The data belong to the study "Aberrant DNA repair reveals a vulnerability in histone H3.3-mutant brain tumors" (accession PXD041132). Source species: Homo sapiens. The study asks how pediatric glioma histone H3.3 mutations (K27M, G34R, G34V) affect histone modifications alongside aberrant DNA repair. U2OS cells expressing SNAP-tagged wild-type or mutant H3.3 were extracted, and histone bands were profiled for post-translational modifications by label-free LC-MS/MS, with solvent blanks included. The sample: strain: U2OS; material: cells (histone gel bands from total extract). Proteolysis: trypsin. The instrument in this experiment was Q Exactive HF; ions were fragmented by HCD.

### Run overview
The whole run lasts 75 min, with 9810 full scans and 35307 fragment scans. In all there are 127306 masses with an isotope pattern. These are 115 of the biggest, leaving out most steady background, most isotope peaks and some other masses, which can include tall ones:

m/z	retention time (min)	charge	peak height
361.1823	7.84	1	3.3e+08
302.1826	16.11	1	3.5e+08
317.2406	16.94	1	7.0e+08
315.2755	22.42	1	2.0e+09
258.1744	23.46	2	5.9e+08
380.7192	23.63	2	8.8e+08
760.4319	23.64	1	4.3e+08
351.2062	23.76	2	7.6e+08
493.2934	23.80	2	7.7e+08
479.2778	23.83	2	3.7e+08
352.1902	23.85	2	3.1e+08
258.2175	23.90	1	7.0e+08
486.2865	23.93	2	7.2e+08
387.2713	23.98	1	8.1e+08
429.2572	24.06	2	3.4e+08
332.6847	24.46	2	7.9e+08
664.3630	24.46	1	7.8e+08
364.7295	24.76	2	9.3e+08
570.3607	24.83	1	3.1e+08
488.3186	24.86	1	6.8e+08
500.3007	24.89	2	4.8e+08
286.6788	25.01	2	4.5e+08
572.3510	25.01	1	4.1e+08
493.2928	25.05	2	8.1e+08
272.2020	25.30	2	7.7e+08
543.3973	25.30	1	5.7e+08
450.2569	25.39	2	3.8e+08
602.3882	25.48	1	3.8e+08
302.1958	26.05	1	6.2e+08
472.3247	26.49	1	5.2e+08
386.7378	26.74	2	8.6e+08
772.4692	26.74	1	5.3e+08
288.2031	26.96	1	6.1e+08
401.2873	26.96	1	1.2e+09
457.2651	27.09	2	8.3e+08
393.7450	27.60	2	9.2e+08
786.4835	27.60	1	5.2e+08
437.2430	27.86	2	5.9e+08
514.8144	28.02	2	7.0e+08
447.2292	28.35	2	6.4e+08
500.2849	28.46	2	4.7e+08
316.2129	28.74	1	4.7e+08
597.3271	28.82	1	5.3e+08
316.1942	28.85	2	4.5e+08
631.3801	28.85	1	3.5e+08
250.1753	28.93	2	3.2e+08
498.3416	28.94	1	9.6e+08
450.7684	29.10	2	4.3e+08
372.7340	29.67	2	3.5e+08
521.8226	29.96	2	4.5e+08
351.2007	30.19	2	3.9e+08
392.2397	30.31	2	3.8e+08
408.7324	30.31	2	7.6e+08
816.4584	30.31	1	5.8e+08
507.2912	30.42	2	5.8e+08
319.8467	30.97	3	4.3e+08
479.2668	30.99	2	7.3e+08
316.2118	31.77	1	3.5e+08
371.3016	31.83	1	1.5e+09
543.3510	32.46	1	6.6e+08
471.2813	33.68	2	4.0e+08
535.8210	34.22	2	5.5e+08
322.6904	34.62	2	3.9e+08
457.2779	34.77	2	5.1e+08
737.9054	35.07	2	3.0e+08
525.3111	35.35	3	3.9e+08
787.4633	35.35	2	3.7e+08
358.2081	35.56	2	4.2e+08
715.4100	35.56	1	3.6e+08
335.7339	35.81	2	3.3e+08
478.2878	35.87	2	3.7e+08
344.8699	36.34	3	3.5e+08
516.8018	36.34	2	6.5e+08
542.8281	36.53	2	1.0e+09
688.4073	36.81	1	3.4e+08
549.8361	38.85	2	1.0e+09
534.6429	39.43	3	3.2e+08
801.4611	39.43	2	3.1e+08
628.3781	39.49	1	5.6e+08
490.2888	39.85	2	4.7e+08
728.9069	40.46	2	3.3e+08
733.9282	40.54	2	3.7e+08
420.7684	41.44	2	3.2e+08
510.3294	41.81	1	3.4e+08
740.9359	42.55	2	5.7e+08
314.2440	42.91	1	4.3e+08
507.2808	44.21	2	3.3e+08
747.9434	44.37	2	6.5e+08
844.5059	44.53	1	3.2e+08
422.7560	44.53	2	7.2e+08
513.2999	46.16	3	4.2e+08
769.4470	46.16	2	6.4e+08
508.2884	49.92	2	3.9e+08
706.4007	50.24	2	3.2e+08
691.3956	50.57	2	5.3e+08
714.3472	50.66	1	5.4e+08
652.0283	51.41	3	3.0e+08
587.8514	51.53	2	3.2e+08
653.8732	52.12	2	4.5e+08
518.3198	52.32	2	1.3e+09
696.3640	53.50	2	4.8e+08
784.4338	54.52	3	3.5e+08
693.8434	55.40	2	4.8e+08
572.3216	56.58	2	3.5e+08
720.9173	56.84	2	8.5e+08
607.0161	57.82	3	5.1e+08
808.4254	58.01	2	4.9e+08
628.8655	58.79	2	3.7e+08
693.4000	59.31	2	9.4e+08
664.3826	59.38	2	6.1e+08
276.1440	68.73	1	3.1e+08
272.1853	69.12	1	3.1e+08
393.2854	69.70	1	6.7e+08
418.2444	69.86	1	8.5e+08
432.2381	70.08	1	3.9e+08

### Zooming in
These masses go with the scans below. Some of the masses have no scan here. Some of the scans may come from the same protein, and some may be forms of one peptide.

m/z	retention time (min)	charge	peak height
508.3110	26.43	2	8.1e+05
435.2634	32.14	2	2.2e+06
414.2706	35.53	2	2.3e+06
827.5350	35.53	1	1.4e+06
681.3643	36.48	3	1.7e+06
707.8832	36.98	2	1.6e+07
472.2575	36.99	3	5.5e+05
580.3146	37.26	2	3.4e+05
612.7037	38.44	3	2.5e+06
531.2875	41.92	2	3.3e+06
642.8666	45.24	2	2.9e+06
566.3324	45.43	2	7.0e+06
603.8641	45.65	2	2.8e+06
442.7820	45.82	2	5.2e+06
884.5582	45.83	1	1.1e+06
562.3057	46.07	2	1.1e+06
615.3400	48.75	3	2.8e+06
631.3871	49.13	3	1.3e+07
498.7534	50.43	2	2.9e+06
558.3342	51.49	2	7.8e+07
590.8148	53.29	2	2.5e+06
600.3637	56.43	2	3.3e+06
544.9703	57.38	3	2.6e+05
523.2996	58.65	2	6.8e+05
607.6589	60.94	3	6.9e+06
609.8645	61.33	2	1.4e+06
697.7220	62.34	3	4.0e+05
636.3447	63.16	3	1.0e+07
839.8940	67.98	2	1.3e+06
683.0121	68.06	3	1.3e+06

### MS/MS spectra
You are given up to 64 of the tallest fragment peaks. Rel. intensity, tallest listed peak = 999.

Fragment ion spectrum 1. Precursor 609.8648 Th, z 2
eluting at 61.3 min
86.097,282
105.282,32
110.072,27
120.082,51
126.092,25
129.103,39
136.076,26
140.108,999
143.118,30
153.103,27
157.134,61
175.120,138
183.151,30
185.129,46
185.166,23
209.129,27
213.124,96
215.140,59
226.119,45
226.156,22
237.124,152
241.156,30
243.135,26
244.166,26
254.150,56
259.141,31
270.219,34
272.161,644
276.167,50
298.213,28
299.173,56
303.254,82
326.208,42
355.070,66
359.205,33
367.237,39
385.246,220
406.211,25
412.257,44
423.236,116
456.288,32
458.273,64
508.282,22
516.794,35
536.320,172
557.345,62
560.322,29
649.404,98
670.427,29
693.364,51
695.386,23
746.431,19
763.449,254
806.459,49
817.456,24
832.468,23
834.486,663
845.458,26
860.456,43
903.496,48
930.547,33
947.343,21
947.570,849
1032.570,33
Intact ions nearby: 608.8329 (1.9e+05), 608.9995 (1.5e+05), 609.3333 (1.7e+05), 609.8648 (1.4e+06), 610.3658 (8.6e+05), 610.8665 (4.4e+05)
Best hit: SK(prop)LANILFTR [90%]
From: Retinol dehydrogenase 14 (RDH14, Q9HBH5)
Fragment annotation: 947.570 -> y8 | 834.486 -> y7 | 272.161 -> b2 | 86.097 -> L/I immonium | 763.449 -> y6 | 385.246 -> b3 | 536.320 -> y4 | 175.120 -> y1 | 423.236 -> y3 | 649.404 -> y5 | 557.345 -> y9-18^2 | 157.134 -> internal LA-28 | 299.173 -> internal LAN | 254.150 -> b2-18 | 120.082 -> F immonium | 276.167 -> y2 | 185.129 -> internal LA | 412.257 -> internal LANI | 367.237 -> b3-18 | 270.219 -> internal K(prop)L-28 | 930.547 -> y8-17 | 259.141 -> y2-17 | 298.213 -> internal K(prop)L | 244.166 -> a2 | 406.211 -> y3-17 | 817.456 -> y7-17

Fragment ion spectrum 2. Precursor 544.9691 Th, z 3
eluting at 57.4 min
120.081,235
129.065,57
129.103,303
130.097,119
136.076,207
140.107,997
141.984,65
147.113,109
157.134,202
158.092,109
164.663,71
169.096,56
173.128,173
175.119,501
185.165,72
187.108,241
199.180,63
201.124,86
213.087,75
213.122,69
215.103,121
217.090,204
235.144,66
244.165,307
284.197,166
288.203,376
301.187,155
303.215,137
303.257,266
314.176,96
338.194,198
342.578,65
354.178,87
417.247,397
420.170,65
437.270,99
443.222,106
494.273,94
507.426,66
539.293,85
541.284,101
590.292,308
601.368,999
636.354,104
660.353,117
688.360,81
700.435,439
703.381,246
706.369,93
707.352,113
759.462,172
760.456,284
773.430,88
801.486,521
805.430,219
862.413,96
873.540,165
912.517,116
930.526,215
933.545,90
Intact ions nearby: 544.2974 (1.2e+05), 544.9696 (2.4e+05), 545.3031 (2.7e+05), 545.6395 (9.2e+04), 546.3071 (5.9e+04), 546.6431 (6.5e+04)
Best hit: AGGKEFLETVK(prop)ELR [90%]
From: Core histone macro-H2A.2 (MACROH2A2, Q9P0M6)
Fragment annotation: 601.368 -> y4 | 801.486 -> y6 | 175.119 -> y1 | 700.435 -> y5 | 417.247 -> y3 | 288.203 -> y2 | 590.292 -> b6 | 703.381 -> b7 | 120.081 -> F immonium | 930.526 -> y7 | 173.128 -> internal TV-28 | 284.197 -> internal VK(prop) | 301.187 -> y4^2 | 660.353 -> y10^2 | 912.517 -> y7-18 | 158.092 -> a3 | 443.222 -> b5 | 201.124 -> internal TV | 539.293 -> prec-17^3 | 129.065 -> b2

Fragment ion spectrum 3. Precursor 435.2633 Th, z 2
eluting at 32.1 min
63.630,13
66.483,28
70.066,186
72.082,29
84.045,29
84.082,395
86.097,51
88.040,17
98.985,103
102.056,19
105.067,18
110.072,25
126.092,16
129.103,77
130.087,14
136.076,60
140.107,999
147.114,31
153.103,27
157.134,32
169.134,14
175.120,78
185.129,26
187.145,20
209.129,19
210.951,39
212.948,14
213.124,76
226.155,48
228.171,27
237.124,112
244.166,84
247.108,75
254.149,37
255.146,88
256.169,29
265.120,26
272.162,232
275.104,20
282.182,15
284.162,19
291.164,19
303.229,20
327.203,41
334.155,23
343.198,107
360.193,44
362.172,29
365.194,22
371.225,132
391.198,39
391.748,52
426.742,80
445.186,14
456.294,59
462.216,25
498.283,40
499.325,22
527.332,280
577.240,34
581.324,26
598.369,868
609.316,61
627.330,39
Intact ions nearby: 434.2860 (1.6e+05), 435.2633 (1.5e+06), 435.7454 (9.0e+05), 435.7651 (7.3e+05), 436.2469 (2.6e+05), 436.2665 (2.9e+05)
Best hit: SK(prop)AAK(prop)PR [90%]
From: Core histone macro-H2A.2 (MACROH2A2, Q9P0M6)
Fragment annotation: 598.369 -> y5 | 527.332 -> y4 | 272.162 -> b2 | 70.066 -> P immonium | 343.198 -> b3 | 255.146 -> y2-17 | 244.166 -> a2 | 175.120 -> y1 | 456.294 -> y3 | 391.748 -> y6^2 | 327.203 -> internal K(prop)AA | 254.149 -> b2-18

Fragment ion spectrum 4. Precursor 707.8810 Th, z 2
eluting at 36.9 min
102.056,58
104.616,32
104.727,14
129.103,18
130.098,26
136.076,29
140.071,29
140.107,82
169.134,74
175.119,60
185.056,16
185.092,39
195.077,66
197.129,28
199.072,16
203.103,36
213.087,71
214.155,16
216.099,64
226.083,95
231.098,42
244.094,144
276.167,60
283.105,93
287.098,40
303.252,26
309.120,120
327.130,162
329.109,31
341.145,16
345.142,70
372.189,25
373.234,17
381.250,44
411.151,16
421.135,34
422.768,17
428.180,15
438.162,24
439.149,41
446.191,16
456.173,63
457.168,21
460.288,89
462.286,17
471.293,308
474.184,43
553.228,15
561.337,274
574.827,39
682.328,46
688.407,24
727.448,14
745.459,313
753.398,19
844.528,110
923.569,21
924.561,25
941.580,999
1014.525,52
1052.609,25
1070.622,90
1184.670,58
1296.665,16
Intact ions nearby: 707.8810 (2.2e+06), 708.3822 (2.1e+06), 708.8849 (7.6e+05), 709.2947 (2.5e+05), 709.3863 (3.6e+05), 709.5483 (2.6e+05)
Best hit: ETNEPVK(prop)TK(prop)TR [90%]
From: X-ray repair cross-complementing protein 6 (XRCC6, P12956)
Fragment annotation: 941.580 -> y7 | 745.459 -> y5 | 471.293 -> y7^2 | 561.337 -> y4 | 327.130 -> b3-18 | 244.094 -> internal NE | 844.528 -> y6 | 226.083 -> internal NE-18 | 1070.622 -> y8 | 460.288 -> y3 | 169.134 -> internal PV-28 | 213.087 -> b2-18 | 345.142 -> b3 | 216.099 -> internal TN | 456.173 -> b4-18 | 175.119 -> y1 | 276.167 -> y2 | 1184.670 -> y9 | 102.056 -> a1 | 381.250 -> internal PVK(prop) | 474.184 -> b4 | 231.098 -> b2 | 203.103 -> a2 | 197.129 -> internal PV | 1052.609 -> y8-18 | 924.561 -> y7-17 | 923.569 -> y7-18 | 422.768 -> y6^2 | 373.234 -> y5^2 | 462.286 -> y7-18^2 | 341.145 -> internal NEP | 446.191 -> a4 | 553.228 -> b5-18 | 727.448 -> y5-18

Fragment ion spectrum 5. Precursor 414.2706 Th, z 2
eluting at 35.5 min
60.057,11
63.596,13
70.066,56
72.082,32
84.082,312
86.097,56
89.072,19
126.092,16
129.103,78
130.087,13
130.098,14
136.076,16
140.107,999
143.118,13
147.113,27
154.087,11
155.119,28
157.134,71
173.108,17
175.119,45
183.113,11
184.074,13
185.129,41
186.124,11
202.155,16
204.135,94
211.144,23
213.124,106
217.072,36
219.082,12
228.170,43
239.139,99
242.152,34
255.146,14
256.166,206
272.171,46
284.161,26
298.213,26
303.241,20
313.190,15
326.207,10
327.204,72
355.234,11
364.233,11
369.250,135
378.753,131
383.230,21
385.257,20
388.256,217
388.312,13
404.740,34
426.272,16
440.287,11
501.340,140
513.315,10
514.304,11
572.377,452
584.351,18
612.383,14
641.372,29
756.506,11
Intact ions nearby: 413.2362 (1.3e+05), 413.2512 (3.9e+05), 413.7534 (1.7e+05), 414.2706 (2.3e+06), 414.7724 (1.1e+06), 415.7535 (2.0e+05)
Best hit: AK(prop)ALK(prop)GK [90%]
From: Heterogeneous nuclear ribonucleoprotein D-like (HNRNPDL, O14979)
Fragment annotation: 572.377 -> y5 | 84.082 -> K-17 immonium | 388.256 -> y3 | 256.166 -> b2 | 501.340 -> y4 | 369.250 -> internal K(prop)AL | 378.753 -> y6^2 | 239.139 -> b2-17 | 204.135 -> y2 | 129.103 -> y1-18 | 327.204 -> b3 | 86.097 -> L/I immonium | 228.170 -> a2 | 147.113 -> y1 | 426.272 -> internal ALK(prop)G | 130.087 -> y1-17 | 355.234 -> internal LK(prop)G | 440.287 -> b4 | 756.506 -> y6 | 186.124 -> y2-18

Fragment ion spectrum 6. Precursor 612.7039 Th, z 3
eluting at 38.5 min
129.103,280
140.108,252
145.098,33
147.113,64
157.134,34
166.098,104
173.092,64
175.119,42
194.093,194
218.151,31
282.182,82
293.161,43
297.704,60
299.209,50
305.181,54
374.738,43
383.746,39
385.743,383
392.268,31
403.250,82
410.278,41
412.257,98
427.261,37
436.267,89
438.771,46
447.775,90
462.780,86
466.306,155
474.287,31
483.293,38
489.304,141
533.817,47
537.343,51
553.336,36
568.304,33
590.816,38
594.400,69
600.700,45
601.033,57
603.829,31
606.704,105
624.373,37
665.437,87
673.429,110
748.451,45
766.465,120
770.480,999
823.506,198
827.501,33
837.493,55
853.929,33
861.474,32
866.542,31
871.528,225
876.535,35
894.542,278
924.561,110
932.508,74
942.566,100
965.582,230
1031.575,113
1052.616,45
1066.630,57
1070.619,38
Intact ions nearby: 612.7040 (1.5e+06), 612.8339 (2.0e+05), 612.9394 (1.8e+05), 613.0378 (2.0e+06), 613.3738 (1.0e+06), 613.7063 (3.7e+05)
Best hit: unassigned

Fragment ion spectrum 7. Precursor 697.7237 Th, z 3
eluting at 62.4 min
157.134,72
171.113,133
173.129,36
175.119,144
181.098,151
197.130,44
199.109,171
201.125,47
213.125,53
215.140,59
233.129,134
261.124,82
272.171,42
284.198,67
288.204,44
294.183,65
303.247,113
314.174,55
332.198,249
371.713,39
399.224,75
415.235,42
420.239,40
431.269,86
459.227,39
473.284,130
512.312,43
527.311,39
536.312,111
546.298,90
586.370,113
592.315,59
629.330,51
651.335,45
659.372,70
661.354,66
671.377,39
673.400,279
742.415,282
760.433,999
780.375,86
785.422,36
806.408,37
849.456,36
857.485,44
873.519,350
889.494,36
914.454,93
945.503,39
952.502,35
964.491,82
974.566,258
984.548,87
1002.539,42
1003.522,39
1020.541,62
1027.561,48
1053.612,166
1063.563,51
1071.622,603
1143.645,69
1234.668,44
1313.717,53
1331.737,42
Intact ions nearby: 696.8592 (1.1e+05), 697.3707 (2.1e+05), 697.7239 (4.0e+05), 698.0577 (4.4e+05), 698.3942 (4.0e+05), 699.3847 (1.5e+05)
Best hit: FK(prop)VDLTPYPTISSINK(prop)R [90%]
From: Maleylacetoacetate isomerase (GSTZ1, O43708)
Fragment annotation: 760.433 -> b6 | 1071.622 -> y9 | 873.519 -> y7 | 742.415 -> b6-18 | 673.400 -> y5 | 974.566 -> y8 | 332.198 -> b2 | 199.109 -> internal TP | 1053.612 -> y9-18 | 181.098 -> internal TP-18 | 175.119 -> y1 | 233.129 -> internal PY-28 | 171.113 -> internal TP-28 | 473.284 -> y3 | 586.370 -> y4 | 536.312 -> y9^2 | 546.298 -> b4 | 431.269 -> b3 | 261.124 -> internal PY | 399.224 -> internal K(prop)VD | 659.372 -> b5 | 284.198 -> internal K(prop)V | 1020.541 -> b8 | 215.140 -> internal LT | 1313.717 -> b11-18 | 201.125 -> internal IS | 1234.668 -> y10 | 857.485 -> b7 | 197.130 -> internal LT-18 | 512.312 -> internal K(prop)VDL | 1002.539 -> b8-18 | 1331.737 -> b11 | 420.239 -> b7-18^2 | 371.713 -> b6-18^2 | 459.227 -> internal TPYP | 527.311 -> y9-18^2 | 1003.522 -> b8-17 | 173.129 -> internal IS-28

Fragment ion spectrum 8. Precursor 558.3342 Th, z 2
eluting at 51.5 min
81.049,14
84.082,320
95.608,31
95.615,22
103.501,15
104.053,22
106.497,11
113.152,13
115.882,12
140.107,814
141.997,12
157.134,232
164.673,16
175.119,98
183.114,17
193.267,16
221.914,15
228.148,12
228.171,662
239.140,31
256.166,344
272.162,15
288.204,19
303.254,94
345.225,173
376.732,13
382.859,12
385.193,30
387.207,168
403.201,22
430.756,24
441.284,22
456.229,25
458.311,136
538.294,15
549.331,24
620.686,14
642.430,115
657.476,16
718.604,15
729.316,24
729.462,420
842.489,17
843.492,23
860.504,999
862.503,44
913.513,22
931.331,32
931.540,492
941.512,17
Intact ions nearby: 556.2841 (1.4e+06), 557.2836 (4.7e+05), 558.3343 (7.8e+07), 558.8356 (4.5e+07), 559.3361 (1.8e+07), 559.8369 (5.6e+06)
Best hit: K(prop)AMSK(prop)LGLR [85%]; none of these [15%]
From: Nascent polypeptide-associated complex subunit alpha (NACA, Q13765) (or a close relative)
Fragment annotation: 860.504 -> y7 | 228.171 -> a2 | 931.540 -> y8 | 729.462 -> y6 | 256.166 -> b2 | 157.134 -> a1 | 345.225 -> y3 | 387.207 -> b3 | 458.311 -> y4 | 642.430 -> y5 | 175.119 -> y1 | 239.140 -> b2-17 | 385.193 -> internal MSK(prop)-18 | 456.229 -> b4-18 | 430.756 -> y7^2 | 549.331 -> prec-18^2 | 441.284 -> y4-17 | 403.201 -> internal MSK(prop) | 104.053 -> M immonium | 288.204 -> y2 | 842.489 -> y7-18 | 272.162 -> internal SK(prop)

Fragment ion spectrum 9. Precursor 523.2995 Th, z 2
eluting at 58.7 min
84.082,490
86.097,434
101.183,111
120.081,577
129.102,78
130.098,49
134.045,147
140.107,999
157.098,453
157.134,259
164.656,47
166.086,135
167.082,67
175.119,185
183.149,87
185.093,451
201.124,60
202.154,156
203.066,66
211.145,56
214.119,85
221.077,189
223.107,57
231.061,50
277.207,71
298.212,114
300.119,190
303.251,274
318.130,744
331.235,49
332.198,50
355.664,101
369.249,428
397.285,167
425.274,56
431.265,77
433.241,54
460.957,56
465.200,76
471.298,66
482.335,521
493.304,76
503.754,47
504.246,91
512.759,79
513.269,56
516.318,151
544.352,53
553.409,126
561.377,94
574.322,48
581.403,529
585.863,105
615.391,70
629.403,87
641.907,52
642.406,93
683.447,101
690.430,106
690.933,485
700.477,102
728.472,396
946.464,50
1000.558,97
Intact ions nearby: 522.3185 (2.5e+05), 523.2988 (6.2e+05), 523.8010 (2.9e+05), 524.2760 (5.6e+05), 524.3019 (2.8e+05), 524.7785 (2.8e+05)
Best hit: K(prop)K(prop)LVFPSD [85%]; none of these [15%]
From: Caspase-8 (CASP8, Q14790)
Fragment annotation: 318.130 -> y3 | 120.081 -> F immonium | 581.403 -> b4 | 482.335 -> b3 | 86.097 -> L/I immonium | 369.249 -> b2 | 728.472 -> b5 | 157.134 -> a1 | 300.119 -> y3-18 | 221.077 -> y2 | 397.285 -> internal K(prop)LV | 134.045 -> y1 | 553.409 -> a4 | 700.477 -> a5 | 465.200 -> y4 | 203.066 -> y2-18 | 544.352 -> internal K(prop)LVF

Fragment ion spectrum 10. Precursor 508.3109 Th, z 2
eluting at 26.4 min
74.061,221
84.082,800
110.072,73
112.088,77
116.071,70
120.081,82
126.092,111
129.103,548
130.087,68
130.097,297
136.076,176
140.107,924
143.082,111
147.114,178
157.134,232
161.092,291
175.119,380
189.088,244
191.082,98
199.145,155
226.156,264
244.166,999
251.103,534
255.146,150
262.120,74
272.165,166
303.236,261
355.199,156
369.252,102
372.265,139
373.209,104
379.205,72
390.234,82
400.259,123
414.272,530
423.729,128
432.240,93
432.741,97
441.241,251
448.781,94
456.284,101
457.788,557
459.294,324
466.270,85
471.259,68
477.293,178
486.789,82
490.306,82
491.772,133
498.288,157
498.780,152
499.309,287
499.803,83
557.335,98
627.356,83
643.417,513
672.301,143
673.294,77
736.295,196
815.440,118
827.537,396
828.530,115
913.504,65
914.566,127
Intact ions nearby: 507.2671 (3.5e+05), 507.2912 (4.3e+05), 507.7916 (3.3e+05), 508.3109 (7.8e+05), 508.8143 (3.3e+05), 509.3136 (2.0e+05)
Best hit: TSK(prop)K(prop)SKPK [90%]
From: Core histone macro-H2A.2 (MACROH2A2, Q9P0M6)
Fragment annotation: 244.166 -> y2 | 84.082 -> K-17 immonium | 457.788 -> y7^2 | 129.103 -> y1-18 | 414.272 -> y6^2 | 643.417 -> y5 | 827.537 -> y6 | 459.294 -> y4 | 161.092 -> a2 | 499.309 -> prec-18^2 | 226.156 -> y2-18 | 189.088 -> b2 | 74.061 -> a1 | 147.114 -> y1 | 355.199 -> b3-18 | 372.265 -> y3 | 914.566 -> y7 | 400.259 -> internal K(prop)SK | 373.209 -> b3 | 456.284 -> internal SK(prop)K(prop) | 557.335 -> b4 | 448.781 -> y7-18^2 | 499.803 -> prec-17^2 | 130.087 -> y1-17

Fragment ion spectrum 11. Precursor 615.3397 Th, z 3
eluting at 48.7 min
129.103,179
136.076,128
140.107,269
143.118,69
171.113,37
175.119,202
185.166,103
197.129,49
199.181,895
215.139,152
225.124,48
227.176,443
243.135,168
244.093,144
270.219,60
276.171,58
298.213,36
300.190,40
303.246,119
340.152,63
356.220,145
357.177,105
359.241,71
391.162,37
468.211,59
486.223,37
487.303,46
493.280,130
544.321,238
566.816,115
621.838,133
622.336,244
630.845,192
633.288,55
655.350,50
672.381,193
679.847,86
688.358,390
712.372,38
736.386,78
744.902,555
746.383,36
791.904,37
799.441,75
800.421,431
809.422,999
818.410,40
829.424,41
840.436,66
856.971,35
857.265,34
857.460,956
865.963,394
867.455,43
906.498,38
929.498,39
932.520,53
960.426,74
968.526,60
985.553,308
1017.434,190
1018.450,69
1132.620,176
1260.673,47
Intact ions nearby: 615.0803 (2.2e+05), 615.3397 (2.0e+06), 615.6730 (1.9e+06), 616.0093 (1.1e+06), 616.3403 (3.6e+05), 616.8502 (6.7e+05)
Best hit: ILELDQFKGQQGQK(prop)R [90%]
From: X-ray repair cross-complementing protein 6 (XRCC6, P12956)
Fragment annotation: 809.422 -> y13^2 | 857.460 -> y7 | 199.181 -> a2 | 744.902 -> y12^2 | 227.176 -> b2 | 800.421 -> y13-18^2 | 865.963 -> y14^2 | 688.358 -> y11^2 | 985.553 -> y8 | 622.336 -> y10-17^2 | 544.321 -> y4 | 175.119 -> y1 | 672.381 -> y5 | 630.845 -> y10^2 | 1132.620 -> y9 | 243.135 -> internal LE | 215.139 -> internal LE-28 | 356.220 -> b3 | 244.093 -> internal DQ | 493.280 -> y8^2 | 566.816 -> y9^2 | 357.177 -> internal LDQ | 679.847 -> y11-17^2 | 736.386 -> y12-17^2 | 359.241 -> y2 | 840.436 -> y7-17 | 968.526 -> y8-17 | 276.171 -> internal FK | 655.350 -> y5-17 | 225.124 -> internal LE-18 | 1260.673 -> y10 | 487.303 -> y3 | 391.162 -> internal DQF | 486.223 -> internal ELDQ

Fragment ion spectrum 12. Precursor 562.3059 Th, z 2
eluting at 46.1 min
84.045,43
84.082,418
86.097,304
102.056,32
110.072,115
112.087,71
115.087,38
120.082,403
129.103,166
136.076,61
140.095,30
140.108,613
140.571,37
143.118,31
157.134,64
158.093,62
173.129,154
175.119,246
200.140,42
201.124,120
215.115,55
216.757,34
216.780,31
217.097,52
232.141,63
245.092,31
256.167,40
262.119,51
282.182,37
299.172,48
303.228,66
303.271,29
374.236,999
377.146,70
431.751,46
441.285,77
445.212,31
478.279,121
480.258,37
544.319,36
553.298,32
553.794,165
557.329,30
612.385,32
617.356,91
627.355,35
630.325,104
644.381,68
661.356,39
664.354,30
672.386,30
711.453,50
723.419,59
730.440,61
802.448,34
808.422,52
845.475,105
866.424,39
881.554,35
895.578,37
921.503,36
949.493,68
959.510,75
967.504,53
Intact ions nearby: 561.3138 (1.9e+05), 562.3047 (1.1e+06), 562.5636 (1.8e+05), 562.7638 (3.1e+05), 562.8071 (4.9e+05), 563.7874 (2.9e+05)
Best hit: FNDLRFVGR [95%]
From: Runt-related transcription factor 1 (RUNX1, Q01196) (or a close relative)
Fragment annotation: 374.236 -> y6^2 | 120.082 -> F immonium | 86.097 -> L/I immonium | 175.119 -> y1 | 553.794 -> prec-17^2 | 478.279 -> y4 | 617.356 -> y5-17 | 959.510 -> y8-17 | 112.087 -> R-17 immonium | 377.146 -> b3 | 949.493 -> b8 | 232.141 -> y2 | 158.093 -> y1-17 | 730.440 -> y6-17 | 215.115 -> y2-17 | 262.119 -> b2 | 431.751 -> y7^2 | 480.258 -> y8-17^2 | 921.503 -> a8 | 553.298 -> prec-18^2 | 245.092 -> b2-17

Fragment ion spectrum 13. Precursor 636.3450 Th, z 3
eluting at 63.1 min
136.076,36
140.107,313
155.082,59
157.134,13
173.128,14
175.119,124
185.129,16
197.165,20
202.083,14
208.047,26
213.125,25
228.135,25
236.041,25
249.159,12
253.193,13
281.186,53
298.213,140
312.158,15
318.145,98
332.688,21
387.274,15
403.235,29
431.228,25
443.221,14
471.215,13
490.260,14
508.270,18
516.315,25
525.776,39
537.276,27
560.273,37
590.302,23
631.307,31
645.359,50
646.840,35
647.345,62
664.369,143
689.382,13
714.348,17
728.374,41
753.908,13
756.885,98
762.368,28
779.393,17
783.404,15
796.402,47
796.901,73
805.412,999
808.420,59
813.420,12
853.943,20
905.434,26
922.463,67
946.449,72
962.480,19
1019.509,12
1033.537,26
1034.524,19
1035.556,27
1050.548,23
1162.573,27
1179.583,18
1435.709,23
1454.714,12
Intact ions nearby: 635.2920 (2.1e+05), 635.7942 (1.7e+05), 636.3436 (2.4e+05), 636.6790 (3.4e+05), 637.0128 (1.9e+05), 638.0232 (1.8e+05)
Best hit: LK(prop)PGYLEATVDWFRR [90%]
From: Inorganic pyrophosphatase (PPA1, Q15181)
Fragment annotation: 805.412 -> y13^2 | 664.369 -> y4 | 298.213 -> b2 | 175.119 -> y1 | 318.145 -> internal PGY | 756.885 -> y12^2 | 796.901 -> y13-17^2 | 647.345 -> y4-17 | 155.082 -> internal PG | 281.186 -> b2-17 | 796.402 -> y13-18^2 | 728.374 -> y11^2 | 525.776 -> y8^2 | 560.273 -> internal PGYLE | 136.076 -> Y immonium | 646.840 -> y10^2 | 631.307 -> internal PGYLEA | 762.368 -> y5-17 | 537.276 -> y13^3 | 1162.573 -> y9-17 | 431.228 -> y6-17^2 | 1050.548 -> y8 | 590.302 -> y9^2 | 332.688 -> y4^2 | 962.480 -> y7-17 | 1179.583 -> y9 | 779.393 -> y5 | 490.260 -> y7^2

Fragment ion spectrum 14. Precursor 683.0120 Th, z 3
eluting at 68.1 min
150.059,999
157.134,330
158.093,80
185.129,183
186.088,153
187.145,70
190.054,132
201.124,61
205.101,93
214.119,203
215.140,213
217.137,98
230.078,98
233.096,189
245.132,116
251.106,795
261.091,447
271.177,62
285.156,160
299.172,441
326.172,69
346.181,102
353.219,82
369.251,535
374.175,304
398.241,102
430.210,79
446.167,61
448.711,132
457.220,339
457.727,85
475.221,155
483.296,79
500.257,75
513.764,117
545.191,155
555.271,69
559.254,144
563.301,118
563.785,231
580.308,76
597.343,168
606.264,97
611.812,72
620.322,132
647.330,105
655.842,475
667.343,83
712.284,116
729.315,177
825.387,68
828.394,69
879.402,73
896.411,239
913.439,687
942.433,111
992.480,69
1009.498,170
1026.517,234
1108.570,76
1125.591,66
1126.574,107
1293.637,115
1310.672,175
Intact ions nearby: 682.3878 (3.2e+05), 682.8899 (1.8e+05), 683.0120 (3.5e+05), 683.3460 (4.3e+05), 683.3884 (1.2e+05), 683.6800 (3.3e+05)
Best hit: ALK(prop)NNSNDIVNAIMELTM [85%]; none of these [15%]
From: Nascent polypeptide-associated complex subunit alpha (NACA, Q13765)
Fragment annotation: 150.059 -> y1 | 251.106 -> y2 | 913.439 -> b8 | 369.251 -> b3 | 655.842 -> b12^2 | 261.091 -> internal ME | 299.172 -> b5^2 | 457.220 -> b8^2 | 157.134 -> a2 | 374.175 -> internal IME | 896.411 -> b8-17 | 1026.517 -> b9 | 215.140 -> internal LT | 214.119 -> internal VN | 233.096 -> y2-18 | 185.129 -> b2 | 1310.672 -> b12 | 1009.498 -> b9-17 | 597.343 -> b5 | 285.156 -> internal VNA | 475.221 -> y4-18 | 186.088 -> internal NA | 620.322 -> b11^2 | 448.711 -> b8-17^2 | 563.301 -> b10^2 | 513.764 -> b9^2 | 245.132 -> internal IM | 1293.637 -> b12-17 | 647.330 -> b12-17^2 | 346.181 -> y3-18 | 398.241 -> internal IVNA | 217.137 -> internal IM-28 | 230.078 -> internal ND | 606.264 -> y5-18 | 667.343 -> b6-17 | 158.093 -> internal NA-28 | 430.210 -> internal NAIM | 483.296 -> b4 | 1108.570 -> b10-17 | 580.308 -> b5-17 | 611.812 -> b11-17^2 | 187.145 -> internal LT-28 | 1125.591 -> b10

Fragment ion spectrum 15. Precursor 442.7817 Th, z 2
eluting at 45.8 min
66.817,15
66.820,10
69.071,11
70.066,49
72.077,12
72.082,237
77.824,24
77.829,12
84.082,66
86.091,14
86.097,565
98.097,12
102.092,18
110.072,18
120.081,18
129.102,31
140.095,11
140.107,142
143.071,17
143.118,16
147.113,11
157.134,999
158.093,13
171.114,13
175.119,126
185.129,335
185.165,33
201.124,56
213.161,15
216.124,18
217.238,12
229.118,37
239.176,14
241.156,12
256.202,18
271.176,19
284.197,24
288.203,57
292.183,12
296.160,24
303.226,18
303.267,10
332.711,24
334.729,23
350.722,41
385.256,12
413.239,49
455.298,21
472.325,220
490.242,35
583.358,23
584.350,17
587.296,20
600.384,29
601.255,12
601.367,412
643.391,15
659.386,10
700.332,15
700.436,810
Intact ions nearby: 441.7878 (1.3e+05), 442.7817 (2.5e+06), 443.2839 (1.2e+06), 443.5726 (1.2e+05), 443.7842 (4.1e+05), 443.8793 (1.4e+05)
Best hit: AIVEK(prop)LR [90%]
From: X-ray repair cross-complementing protein 6 (XRCC6, P12956)
Fragment annotation: 157.134 -> a2 | 700.436 -> y5 | 86.097 -> L/I immonium | 601.367 -> y4 | 185.129 -> b2 | 72.082 -> V immonium | 472.325 -> y3 | 175.119 -> y1 | 288.203 -> y2 | 201.124 -> internal VE-28 | 413.239 -> b4 | 350.722 -> y5^2 | 229.118 -> internal VE | 185.165 -> internal IV-28 | 284.197 -> b3 | 583.358 -> y4-18 | 455.298 -> y3-17 | 271.176 -> y2-17 | 256.202 -> a3 | 213.161 -> internal IV | 158.093 -> y1-17 | 292.183 -> y4-18^2

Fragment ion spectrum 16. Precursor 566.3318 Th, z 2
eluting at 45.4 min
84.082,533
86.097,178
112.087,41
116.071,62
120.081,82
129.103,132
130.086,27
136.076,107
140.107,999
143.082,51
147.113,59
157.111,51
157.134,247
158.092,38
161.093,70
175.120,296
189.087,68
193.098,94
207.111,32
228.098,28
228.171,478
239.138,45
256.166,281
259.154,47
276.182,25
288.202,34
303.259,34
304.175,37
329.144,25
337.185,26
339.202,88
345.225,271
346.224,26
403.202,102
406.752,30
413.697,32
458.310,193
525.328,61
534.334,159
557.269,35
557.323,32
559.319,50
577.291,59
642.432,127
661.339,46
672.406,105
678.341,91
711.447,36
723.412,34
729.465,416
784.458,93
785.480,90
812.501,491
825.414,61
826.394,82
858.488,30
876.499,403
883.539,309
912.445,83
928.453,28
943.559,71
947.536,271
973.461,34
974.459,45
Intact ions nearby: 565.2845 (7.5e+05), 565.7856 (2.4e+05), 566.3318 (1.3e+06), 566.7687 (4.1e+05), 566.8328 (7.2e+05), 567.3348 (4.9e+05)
Compared with scan 8, the neutral mass is about 16.00 Da heavier. The peaks in common include that scan's b2, y1, y2, y3, y4, y5 and y6. Moved by the same mass: that scan's b3 to 403.202, y7 to 876.499, y8 to 947.536.
Best hit: K(prop)AM(ox)SK(prop)LGLR [90%]
From: Nascent polypeptide-associated complex subunit alpha (NACA, Q13765) (or a close relative)
Fragment annotation: 812.501 -> y7-64 | 228.171 -> a2 | 729.465 -> y6 | 876.499 -> y7 | 883.539 -> y8-64 | 175.120 -> y1 | 256.166 -> b2 | 345.225 -> y3 | 947.536 -> y8 | 157.134 -> a1 | 458.310 -> y4 | 86.097 -> L/I immonium | 534.334 -> prec-64^2 | 642.432 -> y5 | 403.202 -> b3 | 339.202 -> b3-64 | 157.111 -> y1-18 | 239.138 -> b2-17 | 112.087 -> R-17 immonium | 158.092 -> y1-17 | 711.447 -> y6-18 | 288.202 -> y2 | 557.323 -> prec-18^2 | 858.488 -> y7-18

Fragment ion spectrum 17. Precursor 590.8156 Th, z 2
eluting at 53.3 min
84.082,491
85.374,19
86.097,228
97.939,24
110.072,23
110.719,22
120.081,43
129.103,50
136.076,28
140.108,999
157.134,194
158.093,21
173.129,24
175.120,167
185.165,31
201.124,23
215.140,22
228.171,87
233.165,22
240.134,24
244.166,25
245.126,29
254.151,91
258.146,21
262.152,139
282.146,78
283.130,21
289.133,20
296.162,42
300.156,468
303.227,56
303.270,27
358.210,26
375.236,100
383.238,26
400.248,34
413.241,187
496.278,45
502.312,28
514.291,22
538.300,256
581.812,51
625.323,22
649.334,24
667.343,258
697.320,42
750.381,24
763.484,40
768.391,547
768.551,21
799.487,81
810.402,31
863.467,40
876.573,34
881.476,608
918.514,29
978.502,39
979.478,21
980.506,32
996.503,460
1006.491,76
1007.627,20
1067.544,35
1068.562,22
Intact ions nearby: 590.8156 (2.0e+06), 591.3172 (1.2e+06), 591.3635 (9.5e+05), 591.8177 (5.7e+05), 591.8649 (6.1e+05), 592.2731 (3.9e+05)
Best hit: K(prop)DLTEYLSR [80%]; (prop)-KDLTEYLSR [10%]
The doubt is over which residue is modified.
From: Heterogeneous nuclear ribonucleoprotein D-like (HNRNPDL, O14979)
Fragment annotation, assuming the first: 881.476 -> y7 | 768.391 -> y6 | 300.156 -> b2 | 996.503 -> y8 | 667.343 -> y5 | 538.300 -> y4 | 86.097 -> L/I immonium | 157.134 -> a1 | 413.241 -> b3 | 175.120 -> y1 | 262.152 -> y2 | 375.236 -> y3 | 282.146 -> b2-18 | 581.812 -> prec-18^2 | 496.278 -> b4-18 | 863.467 -> y7-18 | 245.126 -> y2-17 | 136.076 -> Y immonium | 358.210 -> y3-17 | 173.129 -> internal LS-28 | 649.334 -> y5-18 | 750.381 -> y6-18 | 201.124 -> internal LS | 625.323 -> b5-18 | 514.291 -> b4 | 215.140 -> internal LT | 283.130 -> b2-17 | 979.478 -> y8-17 | 158.093 -> y1-17

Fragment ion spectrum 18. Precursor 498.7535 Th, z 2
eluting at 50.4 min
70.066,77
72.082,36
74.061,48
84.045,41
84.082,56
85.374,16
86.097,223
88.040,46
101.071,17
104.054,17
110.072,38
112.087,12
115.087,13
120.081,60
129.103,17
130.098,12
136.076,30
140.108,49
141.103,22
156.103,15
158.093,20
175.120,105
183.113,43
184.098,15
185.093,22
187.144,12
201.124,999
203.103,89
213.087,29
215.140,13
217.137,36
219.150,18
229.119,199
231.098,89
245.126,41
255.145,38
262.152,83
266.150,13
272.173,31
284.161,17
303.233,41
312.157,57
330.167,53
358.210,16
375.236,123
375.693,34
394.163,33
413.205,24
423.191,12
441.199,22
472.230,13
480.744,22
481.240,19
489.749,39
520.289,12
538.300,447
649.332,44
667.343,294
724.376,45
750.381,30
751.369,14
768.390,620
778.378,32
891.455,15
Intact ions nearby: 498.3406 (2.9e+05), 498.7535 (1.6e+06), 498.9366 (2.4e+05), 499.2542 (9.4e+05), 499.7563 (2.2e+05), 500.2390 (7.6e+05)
Best hit: DLTEYLSR [99%]
From: Heterogeneous nuclear ribonucleoprotein D-like (HNRNPDL, O14979)
Fragment annotation: 201.124 -> a2 | 768.390 -> y6 | 538.300 -> y4 | 667.343 -> y5 | 86.097 -> L/I immonium | 229.119 -> b2 | 375.236 -> y3 | 175.120 -> y1 | 203.103 -> internal TE-28 | 231.098 -> internal TE | 262.152 -> y2 | 312.157 -> b3-18 | 330.167 -> b3 | 74.061 -> T immonium | 88.040 -> a1 | 649.332 -> y5-18 | 84.045 -> E-18 immonium | 245.126 -> y2-17 | 489.749 -> prec-18^2 | 375.693 -> y6-18^2 | 394.163 -> internal TEY | 136.076 -> Y immonium | 750.381 -> y6-18 | 213.087 -> internal TE-18 | 441.199 -> b4-18 | 158.093 -> y1-17 | 358.210 -> y3-17 | 751.369 -> y6-17 | 215.140 -> internal LT | 520.289 -> y4-18 | 112.087 -> R-17 immonium | 187.144 -> internal LT-28

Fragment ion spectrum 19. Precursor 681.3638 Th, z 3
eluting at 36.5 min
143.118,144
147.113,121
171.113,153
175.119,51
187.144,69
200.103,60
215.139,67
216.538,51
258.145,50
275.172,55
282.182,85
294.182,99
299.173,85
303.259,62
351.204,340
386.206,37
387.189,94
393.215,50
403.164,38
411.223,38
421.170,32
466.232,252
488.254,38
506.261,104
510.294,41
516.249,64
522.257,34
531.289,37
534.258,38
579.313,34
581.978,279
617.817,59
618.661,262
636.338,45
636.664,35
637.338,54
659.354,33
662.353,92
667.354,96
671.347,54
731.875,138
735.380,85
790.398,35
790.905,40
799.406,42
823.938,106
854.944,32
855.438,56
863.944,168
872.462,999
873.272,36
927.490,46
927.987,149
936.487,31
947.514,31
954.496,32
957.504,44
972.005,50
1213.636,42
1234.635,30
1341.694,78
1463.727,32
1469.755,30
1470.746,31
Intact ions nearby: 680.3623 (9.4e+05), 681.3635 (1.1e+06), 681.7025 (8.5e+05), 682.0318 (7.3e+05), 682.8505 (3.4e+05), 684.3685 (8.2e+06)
Best hit: VAQPK(prop)EVYRQQQQQQK [90%]
From: Heterogeneous nuclear ribonucleoprotein D-like (HNRNPDL, O14979)
Fragment annotation: 872.462 -> y13^2 | 581.978 -> y13^3 | 863.944 -> y13-17^2 | 171.113 -> b2 | 927.987 -> y14-17^2 | 143.118 -> a2 | 731.875 -> y11^2 | 147.113 -> y1 | 823.938 -> y12^2 | 667.354 -> y10^2 | 282.182 -> internal PK(prop) | 299.173 -> b3 | 200.103 -> internal AQ | 617.817 -> y9^2 | 275.172 -> y2 | 393.215 -> internal PK(prop)E-18 | 972.005 -> y15^2 | 258.145 -> y2-17 | 927.490 -> y14-18^2 | 510.294 -> internal PK(prop)EV | 411.223 -> internal PK(prop)E | 386.206 -> y3-17 | 531.289 -> y4 | 659.354 -> y5 | 954.496 -> b8-17 | 936.487 -> y14^2 | 1234.635 -> y9

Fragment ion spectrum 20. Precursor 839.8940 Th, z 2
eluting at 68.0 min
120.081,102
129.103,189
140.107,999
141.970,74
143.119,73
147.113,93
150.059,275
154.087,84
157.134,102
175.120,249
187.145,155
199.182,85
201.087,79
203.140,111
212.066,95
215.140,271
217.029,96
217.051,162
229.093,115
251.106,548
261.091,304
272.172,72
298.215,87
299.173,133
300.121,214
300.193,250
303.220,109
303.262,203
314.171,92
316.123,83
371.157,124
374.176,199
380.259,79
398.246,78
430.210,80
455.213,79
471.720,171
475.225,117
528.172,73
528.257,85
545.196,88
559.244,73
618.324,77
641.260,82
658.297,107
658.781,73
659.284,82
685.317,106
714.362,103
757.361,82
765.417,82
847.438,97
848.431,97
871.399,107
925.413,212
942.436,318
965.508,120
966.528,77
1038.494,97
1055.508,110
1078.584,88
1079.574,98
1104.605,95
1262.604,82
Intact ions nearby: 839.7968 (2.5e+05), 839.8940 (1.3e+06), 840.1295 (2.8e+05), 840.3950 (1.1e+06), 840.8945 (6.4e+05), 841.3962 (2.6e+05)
Compared with scan 14, the neutral mass is about 368.24 Da lighter. Recurring here: scan 14's y1 and y2. Shifted by that mass: that scan's b8 to 545.196 (b5 here), b10 to 757.361 (b7 here), b12 to 942.436 (b9 here).
Best hit: NNSNDIVNAIMELTM [99%]
From: Nascent polypeptide-associated complex subunit alpha (NACA, Q13765)
Fragment annotation: 251.106 -> y2 | 942.436 -> b9 | 150.059 -> y1 | 925.413 -> b9-17 | 374.176 -> internal IME | 299.173 -> internal NAI | 475.225 -> y4-18 | 229.093 -> b2 | 1055.508 -> b10 | 871.399 -> b8 | 1038.494 -> b10-17 | 212.066 -> b2-17 | 545.196 -> b5 | 316.123 -> b3 | 641.260 -> b6-17 | 757.361 -> b7 | 430.210 -> internal NAIM | 528.172 -> b5-17

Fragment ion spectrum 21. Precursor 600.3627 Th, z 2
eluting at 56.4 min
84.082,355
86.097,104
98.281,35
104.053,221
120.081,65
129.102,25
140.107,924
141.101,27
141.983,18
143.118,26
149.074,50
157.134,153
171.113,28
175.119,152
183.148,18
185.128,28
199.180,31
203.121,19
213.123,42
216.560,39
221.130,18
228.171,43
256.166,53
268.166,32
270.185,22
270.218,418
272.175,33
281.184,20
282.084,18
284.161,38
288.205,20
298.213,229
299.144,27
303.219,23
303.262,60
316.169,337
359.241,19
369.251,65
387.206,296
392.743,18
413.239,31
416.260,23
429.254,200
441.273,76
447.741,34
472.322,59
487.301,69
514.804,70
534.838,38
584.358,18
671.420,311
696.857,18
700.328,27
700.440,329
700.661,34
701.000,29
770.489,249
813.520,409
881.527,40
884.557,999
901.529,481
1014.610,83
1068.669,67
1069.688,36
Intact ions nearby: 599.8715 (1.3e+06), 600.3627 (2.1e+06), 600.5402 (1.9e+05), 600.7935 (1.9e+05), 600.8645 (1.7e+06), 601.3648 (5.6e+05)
Relative to scan 15, this peptide measures about 315.16 Da heavier. Shared peaks include scan 15's y1, y2, y3 and y5.
Best hit: MK(prop)AIVEK(prop)LR [90%]
From: X-ray repair cross-complementing protein 6 (XRCC6, P12956)
Fragment annotation: 884.557 -> y7 | 813.520 -> y6 | 316.169 -> b2 | 700.440 -> y5 | 387.206 -> b3 | 104.053 -> M immonium | 175.119 -> y1 | 86.097 -> L/I immonium | 1068.669 -> y8 | 369.251 -> internal K(prop)AI | 472.322 -> y3 | 534.838 -> y8^2 | 413.239 -> internal VEK(prop) | 299.144 -> b2-17 | 288.205 -> y2

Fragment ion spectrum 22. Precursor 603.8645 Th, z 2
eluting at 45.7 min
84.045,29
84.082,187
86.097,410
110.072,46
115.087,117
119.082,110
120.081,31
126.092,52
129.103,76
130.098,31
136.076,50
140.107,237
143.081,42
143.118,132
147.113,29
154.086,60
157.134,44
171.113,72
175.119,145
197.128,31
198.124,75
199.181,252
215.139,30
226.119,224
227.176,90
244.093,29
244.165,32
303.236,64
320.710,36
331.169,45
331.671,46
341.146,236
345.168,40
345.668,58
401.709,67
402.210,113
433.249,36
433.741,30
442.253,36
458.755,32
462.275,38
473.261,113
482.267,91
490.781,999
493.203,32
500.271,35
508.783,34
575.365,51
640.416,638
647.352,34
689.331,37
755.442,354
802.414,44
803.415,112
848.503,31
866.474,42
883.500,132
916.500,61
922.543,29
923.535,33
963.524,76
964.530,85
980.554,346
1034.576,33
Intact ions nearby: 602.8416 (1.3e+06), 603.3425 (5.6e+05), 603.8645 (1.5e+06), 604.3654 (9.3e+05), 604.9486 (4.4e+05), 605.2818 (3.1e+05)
Best hit: LLPQDPK(prop)K(prop)R [90%]
From: Maleylacetoacetate isomerase (GSTZ1, O43708)
Fragment annotation: 490.781 -> y7^2 | 640.416 -> y4 | 86.097 -> L/I immonium | 755.442 -> y5 | 980.554 -> y7 | 199.181 -> a2 | 341.146 -> internal PQD | 226.119 -> internal PQ | 175.119 -> y1 | 883.500 -> y6 | 482.267 -> y7-17^2 | 227.176 -> b2 | 964.530 -> y7-17 M+1 | 963.524 -> y7-17 | 198.124 -> internal PQ-28 | 866.474 -> y6-17 | 433.249 -> y6-18^2 | 442.253 -> y6^2 | 320.710 -> y4^2 | 433.741 -> y6-17^2 | 84.045 -> Q-17 immonium | 244.093 -> internal QD

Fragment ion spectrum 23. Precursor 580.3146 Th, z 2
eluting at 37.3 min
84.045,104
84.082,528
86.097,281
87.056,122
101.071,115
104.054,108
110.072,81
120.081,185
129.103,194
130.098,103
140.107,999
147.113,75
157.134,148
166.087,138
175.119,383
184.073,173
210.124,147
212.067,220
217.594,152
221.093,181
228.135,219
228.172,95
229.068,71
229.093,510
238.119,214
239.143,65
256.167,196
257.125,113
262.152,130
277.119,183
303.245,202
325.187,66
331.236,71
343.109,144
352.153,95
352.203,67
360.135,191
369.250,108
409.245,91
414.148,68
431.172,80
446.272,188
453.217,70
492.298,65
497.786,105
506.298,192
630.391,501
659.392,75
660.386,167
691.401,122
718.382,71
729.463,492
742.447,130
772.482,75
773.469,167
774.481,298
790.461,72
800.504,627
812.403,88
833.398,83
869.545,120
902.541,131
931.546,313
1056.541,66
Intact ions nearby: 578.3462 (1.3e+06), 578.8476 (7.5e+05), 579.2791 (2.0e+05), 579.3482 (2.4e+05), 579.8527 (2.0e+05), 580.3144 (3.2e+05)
Best hit: NNMAVK(prop)K(prop)SR [90%]
From: CCAAT/enhancer-binding protein gamma (CEBPG, P53567)
Fragment annotation: 800.504 -> y6 | 229.093 -> b2 | 630.391 -> y4 | 729.463 -> y5 | 175.119 -> y1 | 931.546 -> y7 | 212.067 -> b2-17 | 360.135 -> b3 | 446.272 -> y3 | 343.109 -> b3-17 | 262.152 -> y2 | 87.056 -> a1 | 104.054 -> M immonium | 431.172 -> b4 | 414.148 -> b4-17

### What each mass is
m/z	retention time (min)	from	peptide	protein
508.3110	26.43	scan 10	TSK(prop)K(prop)SKPK	MACROH2A2
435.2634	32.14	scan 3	SK(prop)AAK(prop)PR	MACROH2A2
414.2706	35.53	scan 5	AK(prop)ALK(prop)GK	HNRNPDL
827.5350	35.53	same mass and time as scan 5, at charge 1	AK(prop)ALK(prop)GK	HNRNPDL
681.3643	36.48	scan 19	VAQPK(prop)EVYRQQQQQQK	HNRNPDL
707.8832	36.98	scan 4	ETNEPVK(prop)TK(prop)TR	XRCC6
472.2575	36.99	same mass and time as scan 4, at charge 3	ETNEPVK(prop)TK(prop)TR	XRCC6
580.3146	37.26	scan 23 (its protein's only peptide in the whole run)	NNMAVK(prop)K(prop)SR	CEBPG (rests on one peptide)
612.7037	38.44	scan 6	no label	-
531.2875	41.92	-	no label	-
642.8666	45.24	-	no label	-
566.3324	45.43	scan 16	K(prop)AM(ox)SK(prop)LGLR	NACA (or a close relative)
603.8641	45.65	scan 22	LLPQDPK(prop)K(prop)R	GSTZ1
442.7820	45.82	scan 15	AIVEK(prop)LR	XRCC6
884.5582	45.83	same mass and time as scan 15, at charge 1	AIVEK(prop)LR	XRCC6
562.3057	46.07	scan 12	FNDLRFVGR	RUNX1 (or a close relative)
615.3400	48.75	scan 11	ILELDQFKGQQGQK(prop)R	XRCC6
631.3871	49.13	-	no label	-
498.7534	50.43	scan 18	DLTEYLSR	HNRNPDL
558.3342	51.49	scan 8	K(prop)AMSK(prop)LGLR	NACA (or a close relative)
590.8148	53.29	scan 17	K(prop)DLTEYLSR (site uncertain)	HNRNPDL
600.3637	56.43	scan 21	MK(prop)AIVEK(prop)LR	XRCC6
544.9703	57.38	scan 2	AGGKEFLETVK(prop)ELR	MACROH2A2
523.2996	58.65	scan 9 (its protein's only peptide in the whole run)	K(prop)K(prop)LVFPSD	CASP8 (rests on one peptide)
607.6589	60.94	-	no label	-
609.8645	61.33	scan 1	SK(prop)LANILFTR	RDH14
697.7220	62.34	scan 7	FK(prop)VDLTPYPTISSINK(prop)R	GSTZ1
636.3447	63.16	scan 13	LK(prop)PGYLEATVDWFRR	PPA1
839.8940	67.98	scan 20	NNSNDIVNAIMELTM	NACA
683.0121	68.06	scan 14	ALK(prop)NNSNDIVNAIMELTM	NACA

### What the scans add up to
- Scans 2, 3 and 10: 3 peptides of Core histone macro-H2A.2 (MACROH2A2, Q9P0M6). These scans cover residues 149-163 and 236-249 of its 372 residues.
- Scans 4, 11, 15 and 21: 4 peptides of X-ray repair cross-complementing protein 6 (XRCC6, P12956). These scans cover residues 116-130, 291-301 and 462-470 of its 609 residues.
- Scans 5, 17, 18 and 19: 4 peptides of Heterogeneous nuclear ribonucleoprotein D-like (HNRNPDL, O14979). These scans cover residues 162-170, 223-229 and 307-322 of its 420 residues.
- Scans 7 and 22: 2 peptides of Maleylacetoacetate isomerase (GSTZ1, O43708). These scans cover residues 88-96 and 176-192 of its 216 residues.
- Scans 8, 14, 16 and 20: 3 peptides of Nascent polypeptide-associated complex subunit alpha (NACA, Q13765). These scans cover residues 78-86 and 198-215 of its 215 residues. 1 of the peptides could also come from a close relative.